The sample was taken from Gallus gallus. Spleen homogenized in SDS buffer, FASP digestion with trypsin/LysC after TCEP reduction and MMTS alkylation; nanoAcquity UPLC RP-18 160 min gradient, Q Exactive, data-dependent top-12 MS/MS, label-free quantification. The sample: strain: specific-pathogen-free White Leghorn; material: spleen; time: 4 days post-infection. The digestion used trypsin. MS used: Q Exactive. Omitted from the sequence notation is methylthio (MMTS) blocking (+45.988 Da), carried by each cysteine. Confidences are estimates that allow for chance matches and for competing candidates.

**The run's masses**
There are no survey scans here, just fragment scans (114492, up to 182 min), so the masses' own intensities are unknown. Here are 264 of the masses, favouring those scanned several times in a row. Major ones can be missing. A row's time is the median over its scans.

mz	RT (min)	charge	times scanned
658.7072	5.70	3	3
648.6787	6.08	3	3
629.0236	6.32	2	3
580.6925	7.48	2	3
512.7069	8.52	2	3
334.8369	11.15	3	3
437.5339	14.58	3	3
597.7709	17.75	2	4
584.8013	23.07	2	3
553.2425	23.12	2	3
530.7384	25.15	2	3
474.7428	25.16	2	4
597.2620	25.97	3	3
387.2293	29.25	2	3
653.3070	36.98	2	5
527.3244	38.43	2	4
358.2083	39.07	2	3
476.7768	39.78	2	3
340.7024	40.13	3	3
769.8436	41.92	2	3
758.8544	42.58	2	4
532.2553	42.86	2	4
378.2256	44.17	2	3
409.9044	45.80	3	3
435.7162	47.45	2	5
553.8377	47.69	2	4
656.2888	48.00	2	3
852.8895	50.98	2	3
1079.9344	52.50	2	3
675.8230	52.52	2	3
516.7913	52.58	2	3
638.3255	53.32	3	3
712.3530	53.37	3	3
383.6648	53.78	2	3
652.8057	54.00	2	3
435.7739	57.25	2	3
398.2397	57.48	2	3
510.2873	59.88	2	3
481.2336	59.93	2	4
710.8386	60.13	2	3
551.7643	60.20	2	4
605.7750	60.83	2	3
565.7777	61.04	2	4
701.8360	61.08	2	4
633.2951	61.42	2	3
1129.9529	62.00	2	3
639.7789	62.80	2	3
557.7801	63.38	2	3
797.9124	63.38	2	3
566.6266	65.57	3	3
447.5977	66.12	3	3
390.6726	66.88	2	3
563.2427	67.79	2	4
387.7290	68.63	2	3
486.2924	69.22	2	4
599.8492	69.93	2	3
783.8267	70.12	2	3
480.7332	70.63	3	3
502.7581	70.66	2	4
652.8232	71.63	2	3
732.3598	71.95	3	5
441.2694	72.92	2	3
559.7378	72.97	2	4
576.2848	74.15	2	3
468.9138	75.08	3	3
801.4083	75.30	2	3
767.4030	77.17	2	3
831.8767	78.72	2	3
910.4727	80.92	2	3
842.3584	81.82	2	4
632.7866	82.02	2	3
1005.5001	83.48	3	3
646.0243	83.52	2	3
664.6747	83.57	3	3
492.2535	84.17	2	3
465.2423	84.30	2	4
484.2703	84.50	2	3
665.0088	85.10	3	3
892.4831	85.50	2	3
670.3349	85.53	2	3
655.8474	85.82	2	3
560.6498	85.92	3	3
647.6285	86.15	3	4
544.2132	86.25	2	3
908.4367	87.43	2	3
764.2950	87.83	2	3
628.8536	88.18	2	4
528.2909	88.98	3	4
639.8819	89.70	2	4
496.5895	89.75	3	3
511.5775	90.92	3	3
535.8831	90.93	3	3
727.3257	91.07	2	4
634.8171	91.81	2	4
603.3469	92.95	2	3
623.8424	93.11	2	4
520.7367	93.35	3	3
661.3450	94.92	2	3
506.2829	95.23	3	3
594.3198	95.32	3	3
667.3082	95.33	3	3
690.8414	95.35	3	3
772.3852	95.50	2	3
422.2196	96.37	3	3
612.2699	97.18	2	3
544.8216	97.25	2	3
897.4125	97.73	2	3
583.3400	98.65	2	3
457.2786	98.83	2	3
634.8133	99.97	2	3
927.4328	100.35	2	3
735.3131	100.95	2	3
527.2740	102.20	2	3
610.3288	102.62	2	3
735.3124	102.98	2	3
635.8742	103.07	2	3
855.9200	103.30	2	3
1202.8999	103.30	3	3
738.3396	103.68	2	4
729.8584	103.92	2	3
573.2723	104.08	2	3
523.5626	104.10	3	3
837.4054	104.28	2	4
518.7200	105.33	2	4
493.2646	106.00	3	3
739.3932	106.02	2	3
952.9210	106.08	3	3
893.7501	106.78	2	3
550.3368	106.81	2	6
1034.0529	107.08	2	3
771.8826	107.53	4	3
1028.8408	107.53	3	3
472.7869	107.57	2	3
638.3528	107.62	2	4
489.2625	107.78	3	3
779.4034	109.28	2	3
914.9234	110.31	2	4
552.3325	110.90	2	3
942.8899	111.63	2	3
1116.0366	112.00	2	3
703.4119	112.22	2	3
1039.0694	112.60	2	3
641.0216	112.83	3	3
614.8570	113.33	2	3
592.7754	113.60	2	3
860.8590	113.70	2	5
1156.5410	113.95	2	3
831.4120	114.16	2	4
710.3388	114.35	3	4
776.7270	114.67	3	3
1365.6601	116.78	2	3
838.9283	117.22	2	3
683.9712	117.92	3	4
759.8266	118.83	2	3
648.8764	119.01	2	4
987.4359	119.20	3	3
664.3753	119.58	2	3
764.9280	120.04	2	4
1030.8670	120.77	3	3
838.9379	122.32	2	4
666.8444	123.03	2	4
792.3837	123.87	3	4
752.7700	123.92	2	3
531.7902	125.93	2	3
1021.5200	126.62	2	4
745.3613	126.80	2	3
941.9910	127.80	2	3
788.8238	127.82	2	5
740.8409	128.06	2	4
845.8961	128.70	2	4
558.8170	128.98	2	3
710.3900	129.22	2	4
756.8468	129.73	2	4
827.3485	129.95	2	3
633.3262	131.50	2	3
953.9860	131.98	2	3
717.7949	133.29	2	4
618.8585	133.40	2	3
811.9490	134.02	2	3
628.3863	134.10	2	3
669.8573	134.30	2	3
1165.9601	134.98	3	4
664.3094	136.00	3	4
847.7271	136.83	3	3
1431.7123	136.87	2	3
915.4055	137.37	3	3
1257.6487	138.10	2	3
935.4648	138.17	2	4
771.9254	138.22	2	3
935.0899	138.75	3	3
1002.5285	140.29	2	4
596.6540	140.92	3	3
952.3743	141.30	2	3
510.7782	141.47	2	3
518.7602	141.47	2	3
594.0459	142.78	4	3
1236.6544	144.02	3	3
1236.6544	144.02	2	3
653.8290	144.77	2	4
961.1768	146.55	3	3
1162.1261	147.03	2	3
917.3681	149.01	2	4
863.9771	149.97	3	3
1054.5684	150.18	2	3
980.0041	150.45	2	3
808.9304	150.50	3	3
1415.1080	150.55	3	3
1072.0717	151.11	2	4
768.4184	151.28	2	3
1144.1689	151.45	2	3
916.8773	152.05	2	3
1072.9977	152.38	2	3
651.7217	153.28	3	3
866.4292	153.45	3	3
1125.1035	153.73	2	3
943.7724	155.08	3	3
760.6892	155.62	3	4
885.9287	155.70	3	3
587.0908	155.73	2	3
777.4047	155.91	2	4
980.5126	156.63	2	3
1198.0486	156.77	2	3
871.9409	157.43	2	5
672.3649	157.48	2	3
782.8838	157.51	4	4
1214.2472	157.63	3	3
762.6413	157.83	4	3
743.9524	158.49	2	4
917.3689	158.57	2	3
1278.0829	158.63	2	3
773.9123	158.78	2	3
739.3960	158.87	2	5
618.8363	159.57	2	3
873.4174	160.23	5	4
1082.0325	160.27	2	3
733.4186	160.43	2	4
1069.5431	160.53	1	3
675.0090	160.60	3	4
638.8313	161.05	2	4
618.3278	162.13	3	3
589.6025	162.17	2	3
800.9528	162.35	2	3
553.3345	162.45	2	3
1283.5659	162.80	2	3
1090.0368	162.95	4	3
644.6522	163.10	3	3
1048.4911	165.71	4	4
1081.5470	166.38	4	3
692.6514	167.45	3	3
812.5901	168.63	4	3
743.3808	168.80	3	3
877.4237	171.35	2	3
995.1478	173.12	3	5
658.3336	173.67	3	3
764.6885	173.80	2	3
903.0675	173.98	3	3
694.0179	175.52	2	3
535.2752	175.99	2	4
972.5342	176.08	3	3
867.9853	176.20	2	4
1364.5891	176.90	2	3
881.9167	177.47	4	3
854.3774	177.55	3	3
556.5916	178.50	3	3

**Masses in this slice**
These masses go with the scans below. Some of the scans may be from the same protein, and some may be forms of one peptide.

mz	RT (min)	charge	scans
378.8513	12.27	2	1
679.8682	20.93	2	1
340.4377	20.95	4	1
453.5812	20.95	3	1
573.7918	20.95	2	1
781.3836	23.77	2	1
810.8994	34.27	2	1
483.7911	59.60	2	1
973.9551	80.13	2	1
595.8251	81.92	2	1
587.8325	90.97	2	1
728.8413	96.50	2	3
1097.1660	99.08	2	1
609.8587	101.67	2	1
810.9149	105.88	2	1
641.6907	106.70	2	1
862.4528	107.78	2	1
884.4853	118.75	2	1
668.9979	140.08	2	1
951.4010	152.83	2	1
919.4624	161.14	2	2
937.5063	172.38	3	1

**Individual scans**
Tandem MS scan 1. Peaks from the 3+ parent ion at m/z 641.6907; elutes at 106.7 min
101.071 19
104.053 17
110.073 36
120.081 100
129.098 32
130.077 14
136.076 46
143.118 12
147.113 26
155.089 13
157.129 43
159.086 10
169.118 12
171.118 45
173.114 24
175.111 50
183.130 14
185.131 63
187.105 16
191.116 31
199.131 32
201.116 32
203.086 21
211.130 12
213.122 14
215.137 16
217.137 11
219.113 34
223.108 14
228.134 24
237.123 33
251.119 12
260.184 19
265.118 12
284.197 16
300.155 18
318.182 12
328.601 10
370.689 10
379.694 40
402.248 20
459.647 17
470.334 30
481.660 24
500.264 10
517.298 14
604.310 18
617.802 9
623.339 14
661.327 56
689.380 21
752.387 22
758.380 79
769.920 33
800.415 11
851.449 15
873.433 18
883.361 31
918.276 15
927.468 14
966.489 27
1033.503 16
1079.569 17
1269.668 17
Candidate sequences:
#1 LAVTPTAGAEELYHPLLK | fairly high, 90%
Protein: Xylulose kinase (XYLB, A0A8V1A273)
Fragment annotation: 110.073 (Imm-H), 136.076 (Imm-Y), 147.113 (y1), 185.131 (b2), 284.197 (b3), 470.334 (y4), 769.920 (y14²⁺), 1269.668 (y11)

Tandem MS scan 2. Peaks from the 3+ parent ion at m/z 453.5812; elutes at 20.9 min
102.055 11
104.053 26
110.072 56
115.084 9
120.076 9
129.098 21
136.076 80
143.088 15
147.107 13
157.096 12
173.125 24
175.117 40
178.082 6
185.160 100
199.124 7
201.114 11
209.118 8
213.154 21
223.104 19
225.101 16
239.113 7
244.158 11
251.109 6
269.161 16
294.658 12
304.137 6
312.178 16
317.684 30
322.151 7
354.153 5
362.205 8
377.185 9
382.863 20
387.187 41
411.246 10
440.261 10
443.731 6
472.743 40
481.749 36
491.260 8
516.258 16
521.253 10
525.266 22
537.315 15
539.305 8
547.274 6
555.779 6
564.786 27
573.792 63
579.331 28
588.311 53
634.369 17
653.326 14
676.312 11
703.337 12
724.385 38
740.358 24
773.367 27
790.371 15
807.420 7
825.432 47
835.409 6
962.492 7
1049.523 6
Candidate sequences:
#1 LVPSHTGQQVHR | high, 99%
Protein: Sorting nexin (SNX18, E1C4N7)
Fragment annotation: 110.072 (Imm-H), 175.117 (y1), 312.178 (y2), 322.151 (PSH internal), 382.863 (y10³⁺), 411.246 (y3), 472.743 (y8-H2O²⁺), 481.749 (y8²⁺), 516.258 (y9-H2O²⁺), 525.266 (y9²⁺), 539.305 (y4), 564.786 (y10-H2O²⁺), 573.792 (y10²⁺), 724.385 (y6), 807.420 (y7-H2O), 825.432 (y7), 962.492 (y8), 1049.523 (y9)

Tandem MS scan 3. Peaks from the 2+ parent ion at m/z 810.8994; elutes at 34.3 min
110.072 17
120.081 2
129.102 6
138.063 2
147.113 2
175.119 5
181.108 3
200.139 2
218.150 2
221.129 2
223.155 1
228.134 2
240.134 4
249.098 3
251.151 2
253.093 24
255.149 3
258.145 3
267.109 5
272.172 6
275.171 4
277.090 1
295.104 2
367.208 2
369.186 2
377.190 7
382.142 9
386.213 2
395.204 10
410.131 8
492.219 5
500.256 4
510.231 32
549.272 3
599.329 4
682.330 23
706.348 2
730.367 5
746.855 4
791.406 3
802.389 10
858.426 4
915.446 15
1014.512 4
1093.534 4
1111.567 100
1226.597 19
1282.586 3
Candidate sequences:
#1 KEHDPVGQMVNNPR | high, 99%
Protein: Exportin-2 (CSE1L, A0A8V0ZVB3)
Fragment annotation: 110.072 (Imm-H), 175.119 (y1), 240.134 (b2-H2O), 249.098 (EH-H2O internal), 253.093 (HD internal), 258.145 (b2), 267.109 (EH internal), 272.172 (y2), 367.208 (a3), 369.186 (y3-NH3), 377.190 (b3-H2O), 386.213 (y3), 395.204 (b3), 492.219 (b4-H2O), 500.256 (y4), 510.231 (b4), 599.329 (y5), 682.330 (y12²⁺), 706.348 (b6), 730.367 (y6), 746.855 (y13²⁺), 802.389 (precursor-NH3²⁺), 858.426 (y7), 915.446 (y8), 1014.512 (y9), 1111.567 (y10), 1226.597 (y11)

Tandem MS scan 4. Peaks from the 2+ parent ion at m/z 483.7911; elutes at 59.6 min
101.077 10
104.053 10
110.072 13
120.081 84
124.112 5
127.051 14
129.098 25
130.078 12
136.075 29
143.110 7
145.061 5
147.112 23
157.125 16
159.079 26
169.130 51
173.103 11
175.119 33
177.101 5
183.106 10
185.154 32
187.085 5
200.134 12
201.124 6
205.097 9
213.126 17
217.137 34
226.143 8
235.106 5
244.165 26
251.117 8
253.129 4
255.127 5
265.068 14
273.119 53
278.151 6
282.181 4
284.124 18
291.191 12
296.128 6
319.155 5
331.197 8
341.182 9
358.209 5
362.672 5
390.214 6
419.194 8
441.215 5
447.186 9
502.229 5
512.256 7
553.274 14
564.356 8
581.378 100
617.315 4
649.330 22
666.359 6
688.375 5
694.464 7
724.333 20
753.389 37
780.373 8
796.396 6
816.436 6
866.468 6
Candidate sequences:
#1 TGNIPPLVR | high, 98%
Protein: Exportin-2 (CSE1L, A0A8V0ZVB3)
Fragment annotation: 159.079 (b2), 175.119 (y1), 273.119 (b3), 291.191 (y5²⁺), 564.356 (y5-NH3), 581.378 (y5), 694.464 (y6)

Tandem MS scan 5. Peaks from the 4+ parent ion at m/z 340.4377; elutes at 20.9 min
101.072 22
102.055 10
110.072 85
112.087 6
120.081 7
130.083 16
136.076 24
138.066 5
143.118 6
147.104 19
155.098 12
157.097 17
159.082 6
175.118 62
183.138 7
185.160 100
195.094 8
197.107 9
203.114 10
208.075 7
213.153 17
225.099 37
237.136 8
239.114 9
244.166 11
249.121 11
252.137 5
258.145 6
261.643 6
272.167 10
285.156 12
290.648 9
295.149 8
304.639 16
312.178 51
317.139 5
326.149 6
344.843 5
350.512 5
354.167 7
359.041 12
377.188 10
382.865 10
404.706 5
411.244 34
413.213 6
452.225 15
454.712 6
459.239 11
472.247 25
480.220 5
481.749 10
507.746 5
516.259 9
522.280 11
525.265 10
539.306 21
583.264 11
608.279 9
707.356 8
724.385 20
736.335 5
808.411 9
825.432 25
The same neutral mass as scan 2, in a different charge state and at about the same time. Shared peaks include scan 2's y2, y3, y4, y6, y7, y8²⁺, y9²⁺ and y10³⁺.
Candidate sequences:
#1 LVPSHTGQQVHR | high, 99%
Protein: Sorting nexin (SNX18, E1C4N7)
Fragment annotation: 101.072 (Imm-Q), 110.072 (Imm-H), 112.087 (Imm-R-NH3), 175.118 (y1), 225.099 (SH internal), 237.136 (VH internal), 239.114 (HT internal), 261.643 (y4-NH3²⁺), 295.149 (y2-NH3), 312.178 (y2), 350.512 (y9³⁺), 382.865 (y10³⁺), 404.706 (y7-NH3²⁺), 411.244 (y3), 413.213 (GQQV internal), 480.220 (PSHTG internal), 481.749 (y8²⁺), 516.259 (y9-H2O²⁺), 522.280 (y4-NH3), 525.265 (y9²⁺), 539.306 (y4), 608.279 (PSHTGQ internal), 707.356 (y6-NH3), 724.385 (y6), 808.411 (y7-NH3), 825.432 (y7)

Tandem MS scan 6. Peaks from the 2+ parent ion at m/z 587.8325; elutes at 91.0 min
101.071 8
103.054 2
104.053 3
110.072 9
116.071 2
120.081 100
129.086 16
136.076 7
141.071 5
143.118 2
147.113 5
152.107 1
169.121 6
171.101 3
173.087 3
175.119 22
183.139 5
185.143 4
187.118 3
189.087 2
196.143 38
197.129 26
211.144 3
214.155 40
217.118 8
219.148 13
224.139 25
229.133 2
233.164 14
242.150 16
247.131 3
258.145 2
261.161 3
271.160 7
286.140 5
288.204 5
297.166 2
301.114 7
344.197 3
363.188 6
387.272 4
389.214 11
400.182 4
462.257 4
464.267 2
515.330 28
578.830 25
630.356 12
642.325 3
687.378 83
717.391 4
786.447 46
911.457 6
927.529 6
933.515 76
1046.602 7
Candidate sequences: no confident match

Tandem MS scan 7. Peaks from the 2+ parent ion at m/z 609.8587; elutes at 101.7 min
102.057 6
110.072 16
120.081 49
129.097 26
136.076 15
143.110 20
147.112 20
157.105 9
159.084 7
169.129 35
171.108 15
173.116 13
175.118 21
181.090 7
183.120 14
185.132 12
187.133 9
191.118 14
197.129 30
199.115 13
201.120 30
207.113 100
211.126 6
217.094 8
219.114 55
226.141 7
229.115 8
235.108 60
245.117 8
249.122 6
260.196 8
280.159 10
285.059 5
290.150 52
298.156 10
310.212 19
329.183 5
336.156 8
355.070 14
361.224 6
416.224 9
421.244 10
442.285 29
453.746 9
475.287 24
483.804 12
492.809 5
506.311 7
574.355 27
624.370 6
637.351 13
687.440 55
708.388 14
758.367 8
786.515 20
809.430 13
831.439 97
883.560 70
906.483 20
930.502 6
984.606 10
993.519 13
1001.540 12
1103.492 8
Candidate sequences:
#1 SFTPVLVGSALK | high, 99%
Protein: Elongation factor G, mitochondrial (GFM1, F1P0J0)
Fragment annotation: 120.081 (Imm-F), 147.112 (y1), 207.113 (a2), 217.094 (b2-H2O), 235.108 (b2), 260.196 (y2), 310.212 (PVL internal), 329.183 (GSAL internal), 336.156 (b3), 442.285 (y9²⁺), 475.287 (y5), 483.804 (y10-H2O²⁺), 492.809 (y10²⁺), 574.355 (y6), 687.440 (y7), 786.515 (y8), 883.560 (y9), 984.606 (y10)
Another precursor seems to contribute: FAAVPMEVSLR (2+), giving 175.118 (y1), 219.114 (b2), 290.150 (b3), 831.439 (y7), 930.502 (y8), 1001.540 (y9)

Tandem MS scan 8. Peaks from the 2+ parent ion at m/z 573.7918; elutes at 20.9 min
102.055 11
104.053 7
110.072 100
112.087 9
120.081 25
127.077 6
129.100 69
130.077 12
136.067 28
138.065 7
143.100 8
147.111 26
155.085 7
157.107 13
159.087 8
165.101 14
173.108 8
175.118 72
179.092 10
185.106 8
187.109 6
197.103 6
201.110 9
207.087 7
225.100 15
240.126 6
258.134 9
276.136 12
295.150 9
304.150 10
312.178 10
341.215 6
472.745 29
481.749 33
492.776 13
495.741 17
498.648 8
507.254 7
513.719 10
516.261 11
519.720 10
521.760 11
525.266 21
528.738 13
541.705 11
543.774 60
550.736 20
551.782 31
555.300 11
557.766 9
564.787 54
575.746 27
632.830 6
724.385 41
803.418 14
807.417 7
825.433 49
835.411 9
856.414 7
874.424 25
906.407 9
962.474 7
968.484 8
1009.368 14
Against scan 5, this peptide measures about 212.15 Da lighter. Shared peaks include that scan's y1, y2, y6, y7, y8²⁺ and y9²⁺.
Candidate sequences:
#1 PSHTGQQVHR | high, 99%
Protein: Sorting nexin (SNX18, E1C4N7)
Fragment annotation: 110.072 (Imm-H), 112.087 (Imm-R-NH3), 157.107 (y1-H2O), 175.118 (y1), 295.150 (y2-NH3), 312.178 (y2), 472.745 (y8-H2O²⁺), 481.749 (y8²⁺), 516.261 (y9-H2O²⁺), 525.266 (y9²⁺), 564.787 (precursor-H2O²⁺), 724.385 (y6), 807.417 (y7-H2O), 825.433 (y7), 835.411 (b8)

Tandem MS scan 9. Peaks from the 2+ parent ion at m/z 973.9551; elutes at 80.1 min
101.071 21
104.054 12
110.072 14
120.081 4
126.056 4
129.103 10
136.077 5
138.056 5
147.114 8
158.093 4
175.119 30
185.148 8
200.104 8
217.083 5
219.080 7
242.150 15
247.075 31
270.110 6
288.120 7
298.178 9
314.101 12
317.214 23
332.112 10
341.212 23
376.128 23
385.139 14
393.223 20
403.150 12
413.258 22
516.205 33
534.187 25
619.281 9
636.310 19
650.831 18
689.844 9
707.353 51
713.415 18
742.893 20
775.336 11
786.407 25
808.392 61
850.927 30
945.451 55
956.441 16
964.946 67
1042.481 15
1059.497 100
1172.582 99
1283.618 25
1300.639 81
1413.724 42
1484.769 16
Candidate sequences:
#1 MDESALQLNHTANEFAR | high, 99%
Protein: Sorting nexin (SNX18, E1C4N7)
Fragment annotation: 101.071 (Imm-Q), 104.054 (Imm-M), 110.072 (Imm-H), 120.081 (Imm-F), 158.093 (y1-NH3), 175.119 (y1), 217.083 (ES internal), 219.080 (a2), 242.150 (LQ internal), 247.075 (b2), 270.110 (ESA-H2O internal), 288.120 (ESA internal), 314.101 (DES-H2O internal), 332.112 (DES internal), 393.223 (y3), 534.187 (b5), 619.281 (y5-NH3), 636.310 (y5), 650.831 (y11²⁺), 707.353 (y6), 742.893 (y13²⁺), 775.336 (b7), 786.407 (y14²⁺), 808.392 (y7), 850.927 (y15²⁺), 945.451 (y8), 964.946 (precursor-H2O²⁺), 1042.481 (y9-NH3), 1059.497 (y9), 1172.582 (y10), 1283.618 (y11-NH3), 1300.639 (y11), 1413.724 (y12), 1484.769 (y13)

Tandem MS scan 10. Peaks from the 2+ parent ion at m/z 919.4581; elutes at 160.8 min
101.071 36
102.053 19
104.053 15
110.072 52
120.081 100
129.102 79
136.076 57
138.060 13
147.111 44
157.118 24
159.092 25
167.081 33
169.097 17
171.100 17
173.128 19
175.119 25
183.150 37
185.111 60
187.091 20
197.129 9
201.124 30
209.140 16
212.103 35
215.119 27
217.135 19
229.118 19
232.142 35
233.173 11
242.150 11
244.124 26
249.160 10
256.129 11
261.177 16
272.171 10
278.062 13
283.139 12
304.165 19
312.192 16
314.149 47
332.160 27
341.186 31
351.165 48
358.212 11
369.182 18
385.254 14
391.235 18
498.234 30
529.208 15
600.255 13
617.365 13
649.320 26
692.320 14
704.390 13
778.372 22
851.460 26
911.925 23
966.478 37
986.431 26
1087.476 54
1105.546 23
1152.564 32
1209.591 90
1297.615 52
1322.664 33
Candidate sequences:
#1 [Acetyl]-AAPSFLGWDFSTQQLK | high, 99%
Protein: Xylulose kinase (XYLB, A0A8V1A273)
Fragment annotation: 101.071 (Imm-Q), 120.081 (Imm-F), 129.102 (y1-H2O), 147.111 (y1), 159.092 (Imm-W), 167.081 (b2-H2O), 256.129 (APS internal), 314.149 (PSF-H2O internal), 332.160 (PSF internal), 351.165 (b4-H2O), 369.182 (b4), 498.234 (b5-H2O), 617.365 (y5), 704.390 (y6), 851.460 (y7), 966.478 (y8), 1152.564 (y9), 1209.591 (y10), 1322.664 (y11)

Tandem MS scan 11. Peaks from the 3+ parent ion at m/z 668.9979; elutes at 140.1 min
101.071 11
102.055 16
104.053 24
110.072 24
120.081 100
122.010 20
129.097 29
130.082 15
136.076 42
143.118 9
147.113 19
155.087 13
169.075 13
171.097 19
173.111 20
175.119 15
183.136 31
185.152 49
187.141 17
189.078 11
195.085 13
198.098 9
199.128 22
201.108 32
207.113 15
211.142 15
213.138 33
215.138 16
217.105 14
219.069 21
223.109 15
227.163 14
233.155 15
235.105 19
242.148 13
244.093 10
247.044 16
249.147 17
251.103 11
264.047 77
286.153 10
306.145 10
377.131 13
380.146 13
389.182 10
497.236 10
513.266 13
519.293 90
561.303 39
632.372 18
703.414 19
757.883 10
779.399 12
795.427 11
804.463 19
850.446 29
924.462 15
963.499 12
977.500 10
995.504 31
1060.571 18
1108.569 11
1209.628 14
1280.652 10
Candidate sequences:
#1 CNIISFATLAEINHFHK selected as M+1 | high, 99%
Protein: Sorting nexin (SNX18, E1C4N7)
Fragment annotation: 102.055 (Imm-E), 110.072 (Imm-H), 120.081 (Imm-F), 122.010 (a1), 147.113 (y1), 264.047 (b2), 306.145 (SFA internal), 377.131 (b3), 757.883 (y13²⁺), 795.427 (y6), 924.462 (y7), 977.500 (y8-H2O), 995.504 (y8), 1108.569 (y9), 1209.628 (y10), 1280.652 (y11)

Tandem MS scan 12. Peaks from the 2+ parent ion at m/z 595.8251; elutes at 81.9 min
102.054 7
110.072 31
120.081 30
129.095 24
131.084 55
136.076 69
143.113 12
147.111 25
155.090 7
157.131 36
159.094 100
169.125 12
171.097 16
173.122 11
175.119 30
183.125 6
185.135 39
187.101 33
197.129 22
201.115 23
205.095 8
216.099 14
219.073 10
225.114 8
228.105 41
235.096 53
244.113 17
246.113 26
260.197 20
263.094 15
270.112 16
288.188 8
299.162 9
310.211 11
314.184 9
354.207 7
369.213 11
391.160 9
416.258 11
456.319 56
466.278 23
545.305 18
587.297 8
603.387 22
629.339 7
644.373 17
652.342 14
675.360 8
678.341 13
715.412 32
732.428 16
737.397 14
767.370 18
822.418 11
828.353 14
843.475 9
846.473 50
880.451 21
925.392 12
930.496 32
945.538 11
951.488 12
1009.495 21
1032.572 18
Candidate sequences:
#1 SASVNEFPVLK | high, 99%
Protein: Exportin-2 (CSE1L, A0A8V0ZVB3)
Fragment annotation: 102.054 (Imm-E), 120.081 (Imm-F), 131.084 (a2), 147.111 (y1), 260.197 (y2), 310.211 (PVL internal), 391.160 (NEF internal), 456.319 (y4), 603.387 (y5), 732.428 (y6), 846.473 (y7), 945.538 (y8), 1032.572 (y9)

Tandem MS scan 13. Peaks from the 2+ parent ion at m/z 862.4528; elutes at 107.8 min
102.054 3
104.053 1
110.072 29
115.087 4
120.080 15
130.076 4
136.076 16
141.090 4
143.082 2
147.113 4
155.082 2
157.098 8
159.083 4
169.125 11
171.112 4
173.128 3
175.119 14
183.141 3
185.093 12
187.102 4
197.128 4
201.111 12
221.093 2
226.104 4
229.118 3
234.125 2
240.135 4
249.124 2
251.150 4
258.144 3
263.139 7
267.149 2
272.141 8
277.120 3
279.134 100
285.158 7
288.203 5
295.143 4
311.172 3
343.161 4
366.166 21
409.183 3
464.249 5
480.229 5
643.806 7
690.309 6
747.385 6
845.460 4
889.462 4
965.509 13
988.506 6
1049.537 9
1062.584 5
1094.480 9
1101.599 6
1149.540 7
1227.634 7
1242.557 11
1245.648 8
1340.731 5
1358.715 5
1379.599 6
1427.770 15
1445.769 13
Candidate sequences:
#1 LGNPVPSHSVLGSISPY | high, 99%
Protein: Xylulose kinase (XYLB, A0A8V1A273)
Fragment annotation: 110.072 (Imm-H), 136.076 (Imm-Y), 157.098 (PS-CO internal), 171.112 (b2), 185.093 (PS internal), 197.128 (PV internal), 240.135 (LGS-H2O internal), 258.144 (LGS internal), 267.149 (b3-H2O), 279.134 (y2), 285.158 (b3), 311.172 (NPV internal), 366.166 (y3), 409.183 (PSHS internal), 464.249 (b5-NH3), 889.462 (b9), 988.506 (b10), 1101.599 (b11), 1227.634 (b13-H2O), 1245.648 (b13), 1340.731 (b14-H2O), 1427.770 (b15-H2O), 1445.769 (b15)

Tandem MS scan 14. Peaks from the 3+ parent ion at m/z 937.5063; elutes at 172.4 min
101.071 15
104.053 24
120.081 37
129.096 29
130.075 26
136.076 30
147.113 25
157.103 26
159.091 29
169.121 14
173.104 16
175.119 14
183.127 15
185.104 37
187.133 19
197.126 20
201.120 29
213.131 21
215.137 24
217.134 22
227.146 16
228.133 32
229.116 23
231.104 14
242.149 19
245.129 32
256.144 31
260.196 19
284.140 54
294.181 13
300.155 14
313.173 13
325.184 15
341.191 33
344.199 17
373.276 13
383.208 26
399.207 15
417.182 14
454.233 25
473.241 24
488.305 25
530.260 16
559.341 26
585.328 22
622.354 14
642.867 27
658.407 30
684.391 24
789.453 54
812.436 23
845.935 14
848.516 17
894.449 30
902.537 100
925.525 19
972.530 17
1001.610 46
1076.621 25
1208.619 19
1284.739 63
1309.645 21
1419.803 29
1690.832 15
Candidate sequences:
#1 GTNNTTLITAAEMAPFVEVLLTNLFK selected as M+2 | low, 45%
Protein: Exportin-2 (CSE1L, A0A8V0ZVB3), if the peptide is right
Fragment annotation: 104.053 (Imm-M), 120.081 (Imm-F), 147.113 (y1), 294.181 (y2), 622.354 (y5), 848.516 (y7), 1076.621 (y9), 1419.803 (y12)

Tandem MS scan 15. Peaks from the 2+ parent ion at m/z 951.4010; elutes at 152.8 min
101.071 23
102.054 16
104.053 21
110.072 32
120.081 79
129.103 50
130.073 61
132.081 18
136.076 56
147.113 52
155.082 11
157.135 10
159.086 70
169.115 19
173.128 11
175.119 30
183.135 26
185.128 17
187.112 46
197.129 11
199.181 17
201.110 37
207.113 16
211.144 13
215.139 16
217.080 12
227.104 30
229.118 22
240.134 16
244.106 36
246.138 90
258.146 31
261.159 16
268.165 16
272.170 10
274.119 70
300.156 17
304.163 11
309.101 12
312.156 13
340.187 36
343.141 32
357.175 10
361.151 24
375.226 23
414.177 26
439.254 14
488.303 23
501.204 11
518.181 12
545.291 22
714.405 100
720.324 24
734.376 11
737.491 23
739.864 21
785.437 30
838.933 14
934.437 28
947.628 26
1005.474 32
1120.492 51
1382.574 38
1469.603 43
Candidate sequences:
#1 SWSASCLDACAPELVEK selected as M+1 | high, 99%
Protein: Xylulose kinase (XYLB, A0A8V1A273)
Fragment annotation: 102.054 (Imm-E), 129.103 (y1-H2O), 147.113 (y1), 258.146 (y2-H2O), 274.119 (b2), 300.156 (LDA internal), 340.187 (PEL internal), 343.141 (b3-H2O), 361.151 (b3), 375.226 (y3), 414.177 (b4-H2O), 439.254 (PELV internal), 488.303 (y4), 501.204 (b5-H2O), 714.405 (y6), 785.437 (y7), 934.437 (y8), 1005.474 (y9), 1120.492 (y10), 1382.574 (y12), 1469.603 (y13)

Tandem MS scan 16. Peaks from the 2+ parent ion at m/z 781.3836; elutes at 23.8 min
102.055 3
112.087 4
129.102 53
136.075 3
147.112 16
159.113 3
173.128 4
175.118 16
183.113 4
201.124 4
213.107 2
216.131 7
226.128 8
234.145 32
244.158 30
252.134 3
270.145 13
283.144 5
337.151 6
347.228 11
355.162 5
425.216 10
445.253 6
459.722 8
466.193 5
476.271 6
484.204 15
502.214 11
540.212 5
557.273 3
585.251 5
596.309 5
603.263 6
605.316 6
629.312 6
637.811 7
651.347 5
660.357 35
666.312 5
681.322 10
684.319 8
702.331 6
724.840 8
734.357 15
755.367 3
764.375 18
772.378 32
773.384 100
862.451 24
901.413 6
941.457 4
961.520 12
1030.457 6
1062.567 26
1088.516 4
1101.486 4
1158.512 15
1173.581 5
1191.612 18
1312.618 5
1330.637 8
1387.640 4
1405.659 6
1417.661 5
Candidate sequences: no confident match

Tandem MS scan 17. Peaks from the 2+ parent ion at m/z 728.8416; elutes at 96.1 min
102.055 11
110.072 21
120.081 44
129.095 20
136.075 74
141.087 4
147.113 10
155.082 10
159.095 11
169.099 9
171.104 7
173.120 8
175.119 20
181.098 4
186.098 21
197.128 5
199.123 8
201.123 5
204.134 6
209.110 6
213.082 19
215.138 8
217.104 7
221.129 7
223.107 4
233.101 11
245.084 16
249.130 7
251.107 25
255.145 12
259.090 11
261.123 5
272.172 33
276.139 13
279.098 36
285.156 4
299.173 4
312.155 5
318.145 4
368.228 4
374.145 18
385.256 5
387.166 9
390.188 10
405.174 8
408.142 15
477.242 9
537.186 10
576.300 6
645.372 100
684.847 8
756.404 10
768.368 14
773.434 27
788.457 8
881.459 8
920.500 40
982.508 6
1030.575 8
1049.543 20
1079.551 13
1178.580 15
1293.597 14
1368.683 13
Candidate sequences:
#1 YDEEFQPYLPR | high, 99%
Protein: Exportin-2 (CSE1L, A0A8V0ZVB3)
Fragment annotation: 102.055 (Imm-E), 120.081 (Imm-F), 136.075 (Imm-Y), 175.119 (y1), 255.145 (y2-NH3), 261.123 (PY internal), 272.172 (y2), 279.098 (b2), 368.228 (y3-NH3), 385.256 (y3), 387.166 (EFQ-H2O internal), 405.174 (EFQ internal), 408.142 (b3), 537.186 (b4), 645.372 (y5), 756.404 (y6-NH3), 773.434 (y6), 920.500 (y7), 1049.543 (y8), 1178.580 (y9)

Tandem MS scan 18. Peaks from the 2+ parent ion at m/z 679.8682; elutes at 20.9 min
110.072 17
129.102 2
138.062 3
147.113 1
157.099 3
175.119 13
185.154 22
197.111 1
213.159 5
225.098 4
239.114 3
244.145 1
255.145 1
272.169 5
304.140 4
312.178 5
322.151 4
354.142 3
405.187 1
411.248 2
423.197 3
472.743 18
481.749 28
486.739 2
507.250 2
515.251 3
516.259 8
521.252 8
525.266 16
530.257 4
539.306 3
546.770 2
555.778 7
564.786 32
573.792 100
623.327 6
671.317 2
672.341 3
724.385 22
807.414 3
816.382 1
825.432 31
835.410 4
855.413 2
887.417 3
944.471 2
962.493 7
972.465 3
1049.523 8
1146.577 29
The same neutral mass as scan 2, at another charge and at about the same time. The peaks in common include that scan's y4, y6, y7, y8, y8²⁺, y9, y9²⁺ and y10²⁺.
Candidate sequences:
#1 LVPSHTGQQVHR | high, 99%
Protein: Sorting nexin (SNX18, E1C4N7)
Fragment annotation: 110.072 (Imm-H), 175.119 (y1), 213.159 (b2), 225.098 (SH internal), 239.114 (HT internal), 304.140 (PSH-H2O internal), 312.178 (y2), 322.151 (PSH internal), 411.248 (y3), 423.197 (PSHT internal), 472.743 (y8-H2O²⁺), 481.749 (y8²⁺), 516.259 (y9-H2O²⁺), 525.266 (y9²⁺), 539.306 (y4), 564.786 (y10-H2O²⁺), 573.792 (y10²⁺), 623.327 (y11²⁺), 724.385 (y6), 825.432 (y7), 962.493 (y8), 1049.523 (y9), 1146.577 (y10)

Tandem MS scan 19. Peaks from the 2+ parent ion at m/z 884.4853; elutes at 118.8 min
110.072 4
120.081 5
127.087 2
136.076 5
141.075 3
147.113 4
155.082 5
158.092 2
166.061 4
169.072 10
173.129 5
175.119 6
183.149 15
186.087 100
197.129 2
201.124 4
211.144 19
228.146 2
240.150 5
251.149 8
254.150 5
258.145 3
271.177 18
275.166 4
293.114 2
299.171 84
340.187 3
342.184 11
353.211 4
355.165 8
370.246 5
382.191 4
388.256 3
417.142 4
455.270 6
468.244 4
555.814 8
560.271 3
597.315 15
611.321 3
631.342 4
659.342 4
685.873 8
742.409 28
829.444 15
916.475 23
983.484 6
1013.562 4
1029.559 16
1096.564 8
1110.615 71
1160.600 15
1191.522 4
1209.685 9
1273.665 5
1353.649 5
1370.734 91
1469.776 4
Candidate sequences:
#1 ANIVPLMLSSPEQIQK | high, 99%
Protein: Exportin-2 (CSE1L, A0A8V0ZVB3)
Fragment annotation: 147.113 (y1), 158.092 (a2), 173.129 (LS-CO internal), 183.149 (PL-CO internal), 186.087 (b2), 197.129 (VP internal), 201.124 (LS internal), 211.144 (PL internal), 258.145 (y2-NH3), 271.177 (a3), 299.171 (b3), 342.184 (PLM internal), 355.165 (PEQ internal), 370.246 (y3-H2O), 388.256 (y3), 455.270 (PLML internal), 468.244 (PEQI internal), 685.873 (y12²⁺), 742.409 (y6), 829.444 (y7), 916.475 (y8), 1029.559 (y9), 1160.600 (y10), 1370.734 (y12)
Another precursor seems to contribute: GPLEYVPPAEVTVLER (2+), giving 155.082 (b2), 175.119 (y1), 560.271 (b5), 659.342 (b6), 1013.562 (y9), 1110.615 (y10), 1209.685 (y11)

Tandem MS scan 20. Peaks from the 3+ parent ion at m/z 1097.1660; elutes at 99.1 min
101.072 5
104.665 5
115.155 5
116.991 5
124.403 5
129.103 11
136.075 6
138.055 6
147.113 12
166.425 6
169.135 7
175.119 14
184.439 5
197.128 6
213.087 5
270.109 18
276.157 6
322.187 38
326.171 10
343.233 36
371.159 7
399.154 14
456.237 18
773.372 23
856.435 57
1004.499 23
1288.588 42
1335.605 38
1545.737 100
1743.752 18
Candidate sequences: no reliable match

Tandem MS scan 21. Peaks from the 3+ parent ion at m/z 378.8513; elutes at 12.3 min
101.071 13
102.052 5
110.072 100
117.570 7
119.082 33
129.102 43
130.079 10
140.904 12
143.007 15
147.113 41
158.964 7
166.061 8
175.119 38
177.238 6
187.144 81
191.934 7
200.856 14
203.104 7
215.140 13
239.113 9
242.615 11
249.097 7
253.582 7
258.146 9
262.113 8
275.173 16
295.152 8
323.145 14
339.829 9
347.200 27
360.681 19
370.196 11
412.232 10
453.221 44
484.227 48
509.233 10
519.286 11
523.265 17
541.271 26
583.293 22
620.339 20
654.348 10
Candidate sequences:
#1 TQGGAHVHGDR | high, 99%
Protein: Xylulose kinase (XYLB, A0A8V1A273)
Fragment annotation: 101.071 (Imm-Q), 110.072 (Imm-H), 175.119 (y1), 242.615 (y4²⁺), 323.145 (GGAH internal), 360.681 (y6²⁺), 453.221 (y9²⁺), 484.227 (y4), 583.293 (y5)

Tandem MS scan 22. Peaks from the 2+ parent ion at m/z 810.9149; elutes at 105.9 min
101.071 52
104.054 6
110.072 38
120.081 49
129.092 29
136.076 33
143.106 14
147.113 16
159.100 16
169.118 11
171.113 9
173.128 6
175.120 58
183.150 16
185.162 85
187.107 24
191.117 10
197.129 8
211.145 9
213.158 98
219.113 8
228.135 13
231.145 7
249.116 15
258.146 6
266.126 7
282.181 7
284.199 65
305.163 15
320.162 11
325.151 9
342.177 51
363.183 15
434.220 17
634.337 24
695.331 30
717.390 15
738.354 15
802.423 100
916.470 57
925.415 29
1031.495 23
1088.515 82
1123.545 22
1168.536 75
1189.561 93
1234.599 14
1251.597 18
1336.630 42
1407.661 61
Candidate sequences:
#1 IVAFTGDNPASLAGMR selected as M+1 | high, 99%
Protein: Xylulose kinase (XYLB, A0A8V1A273)
Fragment annotation: 104.054 (Imm-M), 120.081 (Imm-F), 171.113 (VA internal), 175.120 (y1), 185.162 (a2), 191.117 (AF-CO internal), 213.158 (b2), 219.113 (AF internal), 284.199 (b3), 320.162 (AFT internal), 363.183 (y3), 434.220 (y4), 634.337 (y6), 695.331 (y14-H2O²⁺), 802.423 (y8), 916.470 (y9), 1031.495 (y10), 1088.515 (y11), 1189.561 (y12), 1336.630 (y13), 1407.661 (y14)

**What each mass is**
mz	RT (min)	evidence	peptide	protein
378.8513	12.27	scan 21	TQGGAHVHGDR	XYLB
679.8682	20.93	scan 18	LVPSHTGQQVHR	SNX18
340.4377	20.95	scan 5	LVPSHTGQQVHR	SNX18
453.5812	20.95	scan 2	LVPSHTGQQVHR	SNX18
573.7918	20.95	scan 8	PSHTGQQVHR	SNX18
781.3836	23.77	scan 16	unlabelled	-
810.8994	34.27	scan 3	KEHDPVGQMVNNPR	CSE1L
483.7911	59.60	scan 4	TGNIPPLVR	CSE1L
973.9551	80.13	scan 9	MDESALQLNHTANEFAR	SNX18
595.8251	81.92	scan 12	SASVNEFPVLK	CSE1L
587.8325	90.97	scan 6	unlabelled	-
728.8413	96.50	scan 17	YDEEFQPYLPR	CSE1L
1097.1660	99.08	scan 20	unlabelled	-
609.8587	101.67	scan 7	SFTPVLVGSALK	GFM1
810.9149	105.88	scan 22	IVAFTGDNPASLAGMR selected as M+1	XYLB
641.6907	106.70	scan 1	LAVTPTAGAEELYHPLLK	XYLB
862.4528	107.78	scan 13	LGNPVPSHSVLGSISPY	XYLB
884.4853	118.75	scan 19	ANIVPLMLSSPEQIQK	CSE1L
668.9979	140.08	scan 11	CNIISFATLAEINHFHK selected as M+1	SNX18
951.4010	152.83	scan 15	SWSASCLDACAPELVEK selected as M+1	XYLB
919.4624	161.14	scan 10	[Acetyl]-AAPSFLGWDFSTQQLK	XYLB
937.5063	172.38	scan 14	GTNNTTLITAAEMAPFVEVLLTNLFK selected as M+2 (only a guess)	CSE1L, if the peptide is right

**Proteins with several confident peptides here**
- Scans 1, 10, 13, 15, 21 and 22: 6 peptides of Xylulose kinase (XYLB, A0A8V1A273). These scans cover residues 2-17, 44-54, 224-257, 270-285 and 497-514 of its 575 residues.
- Scans 2, 5, 8, 9, 11 and 18: 4 peptides of Sorting nexin (SNX18, E1C4N7). These scans cover residues 276-287, 415-431 and 547-563 of its 601 residues.
- Scans 3, 4, 12, 17 and 19: 5 peptides of Exportin-2 (CSE1L, A0A8V0ZVB3). These scans cover residues 111-126, 299-309, 488-498, 715-723 and 929-942 of its 988 residues. Scan 14 may belong here too.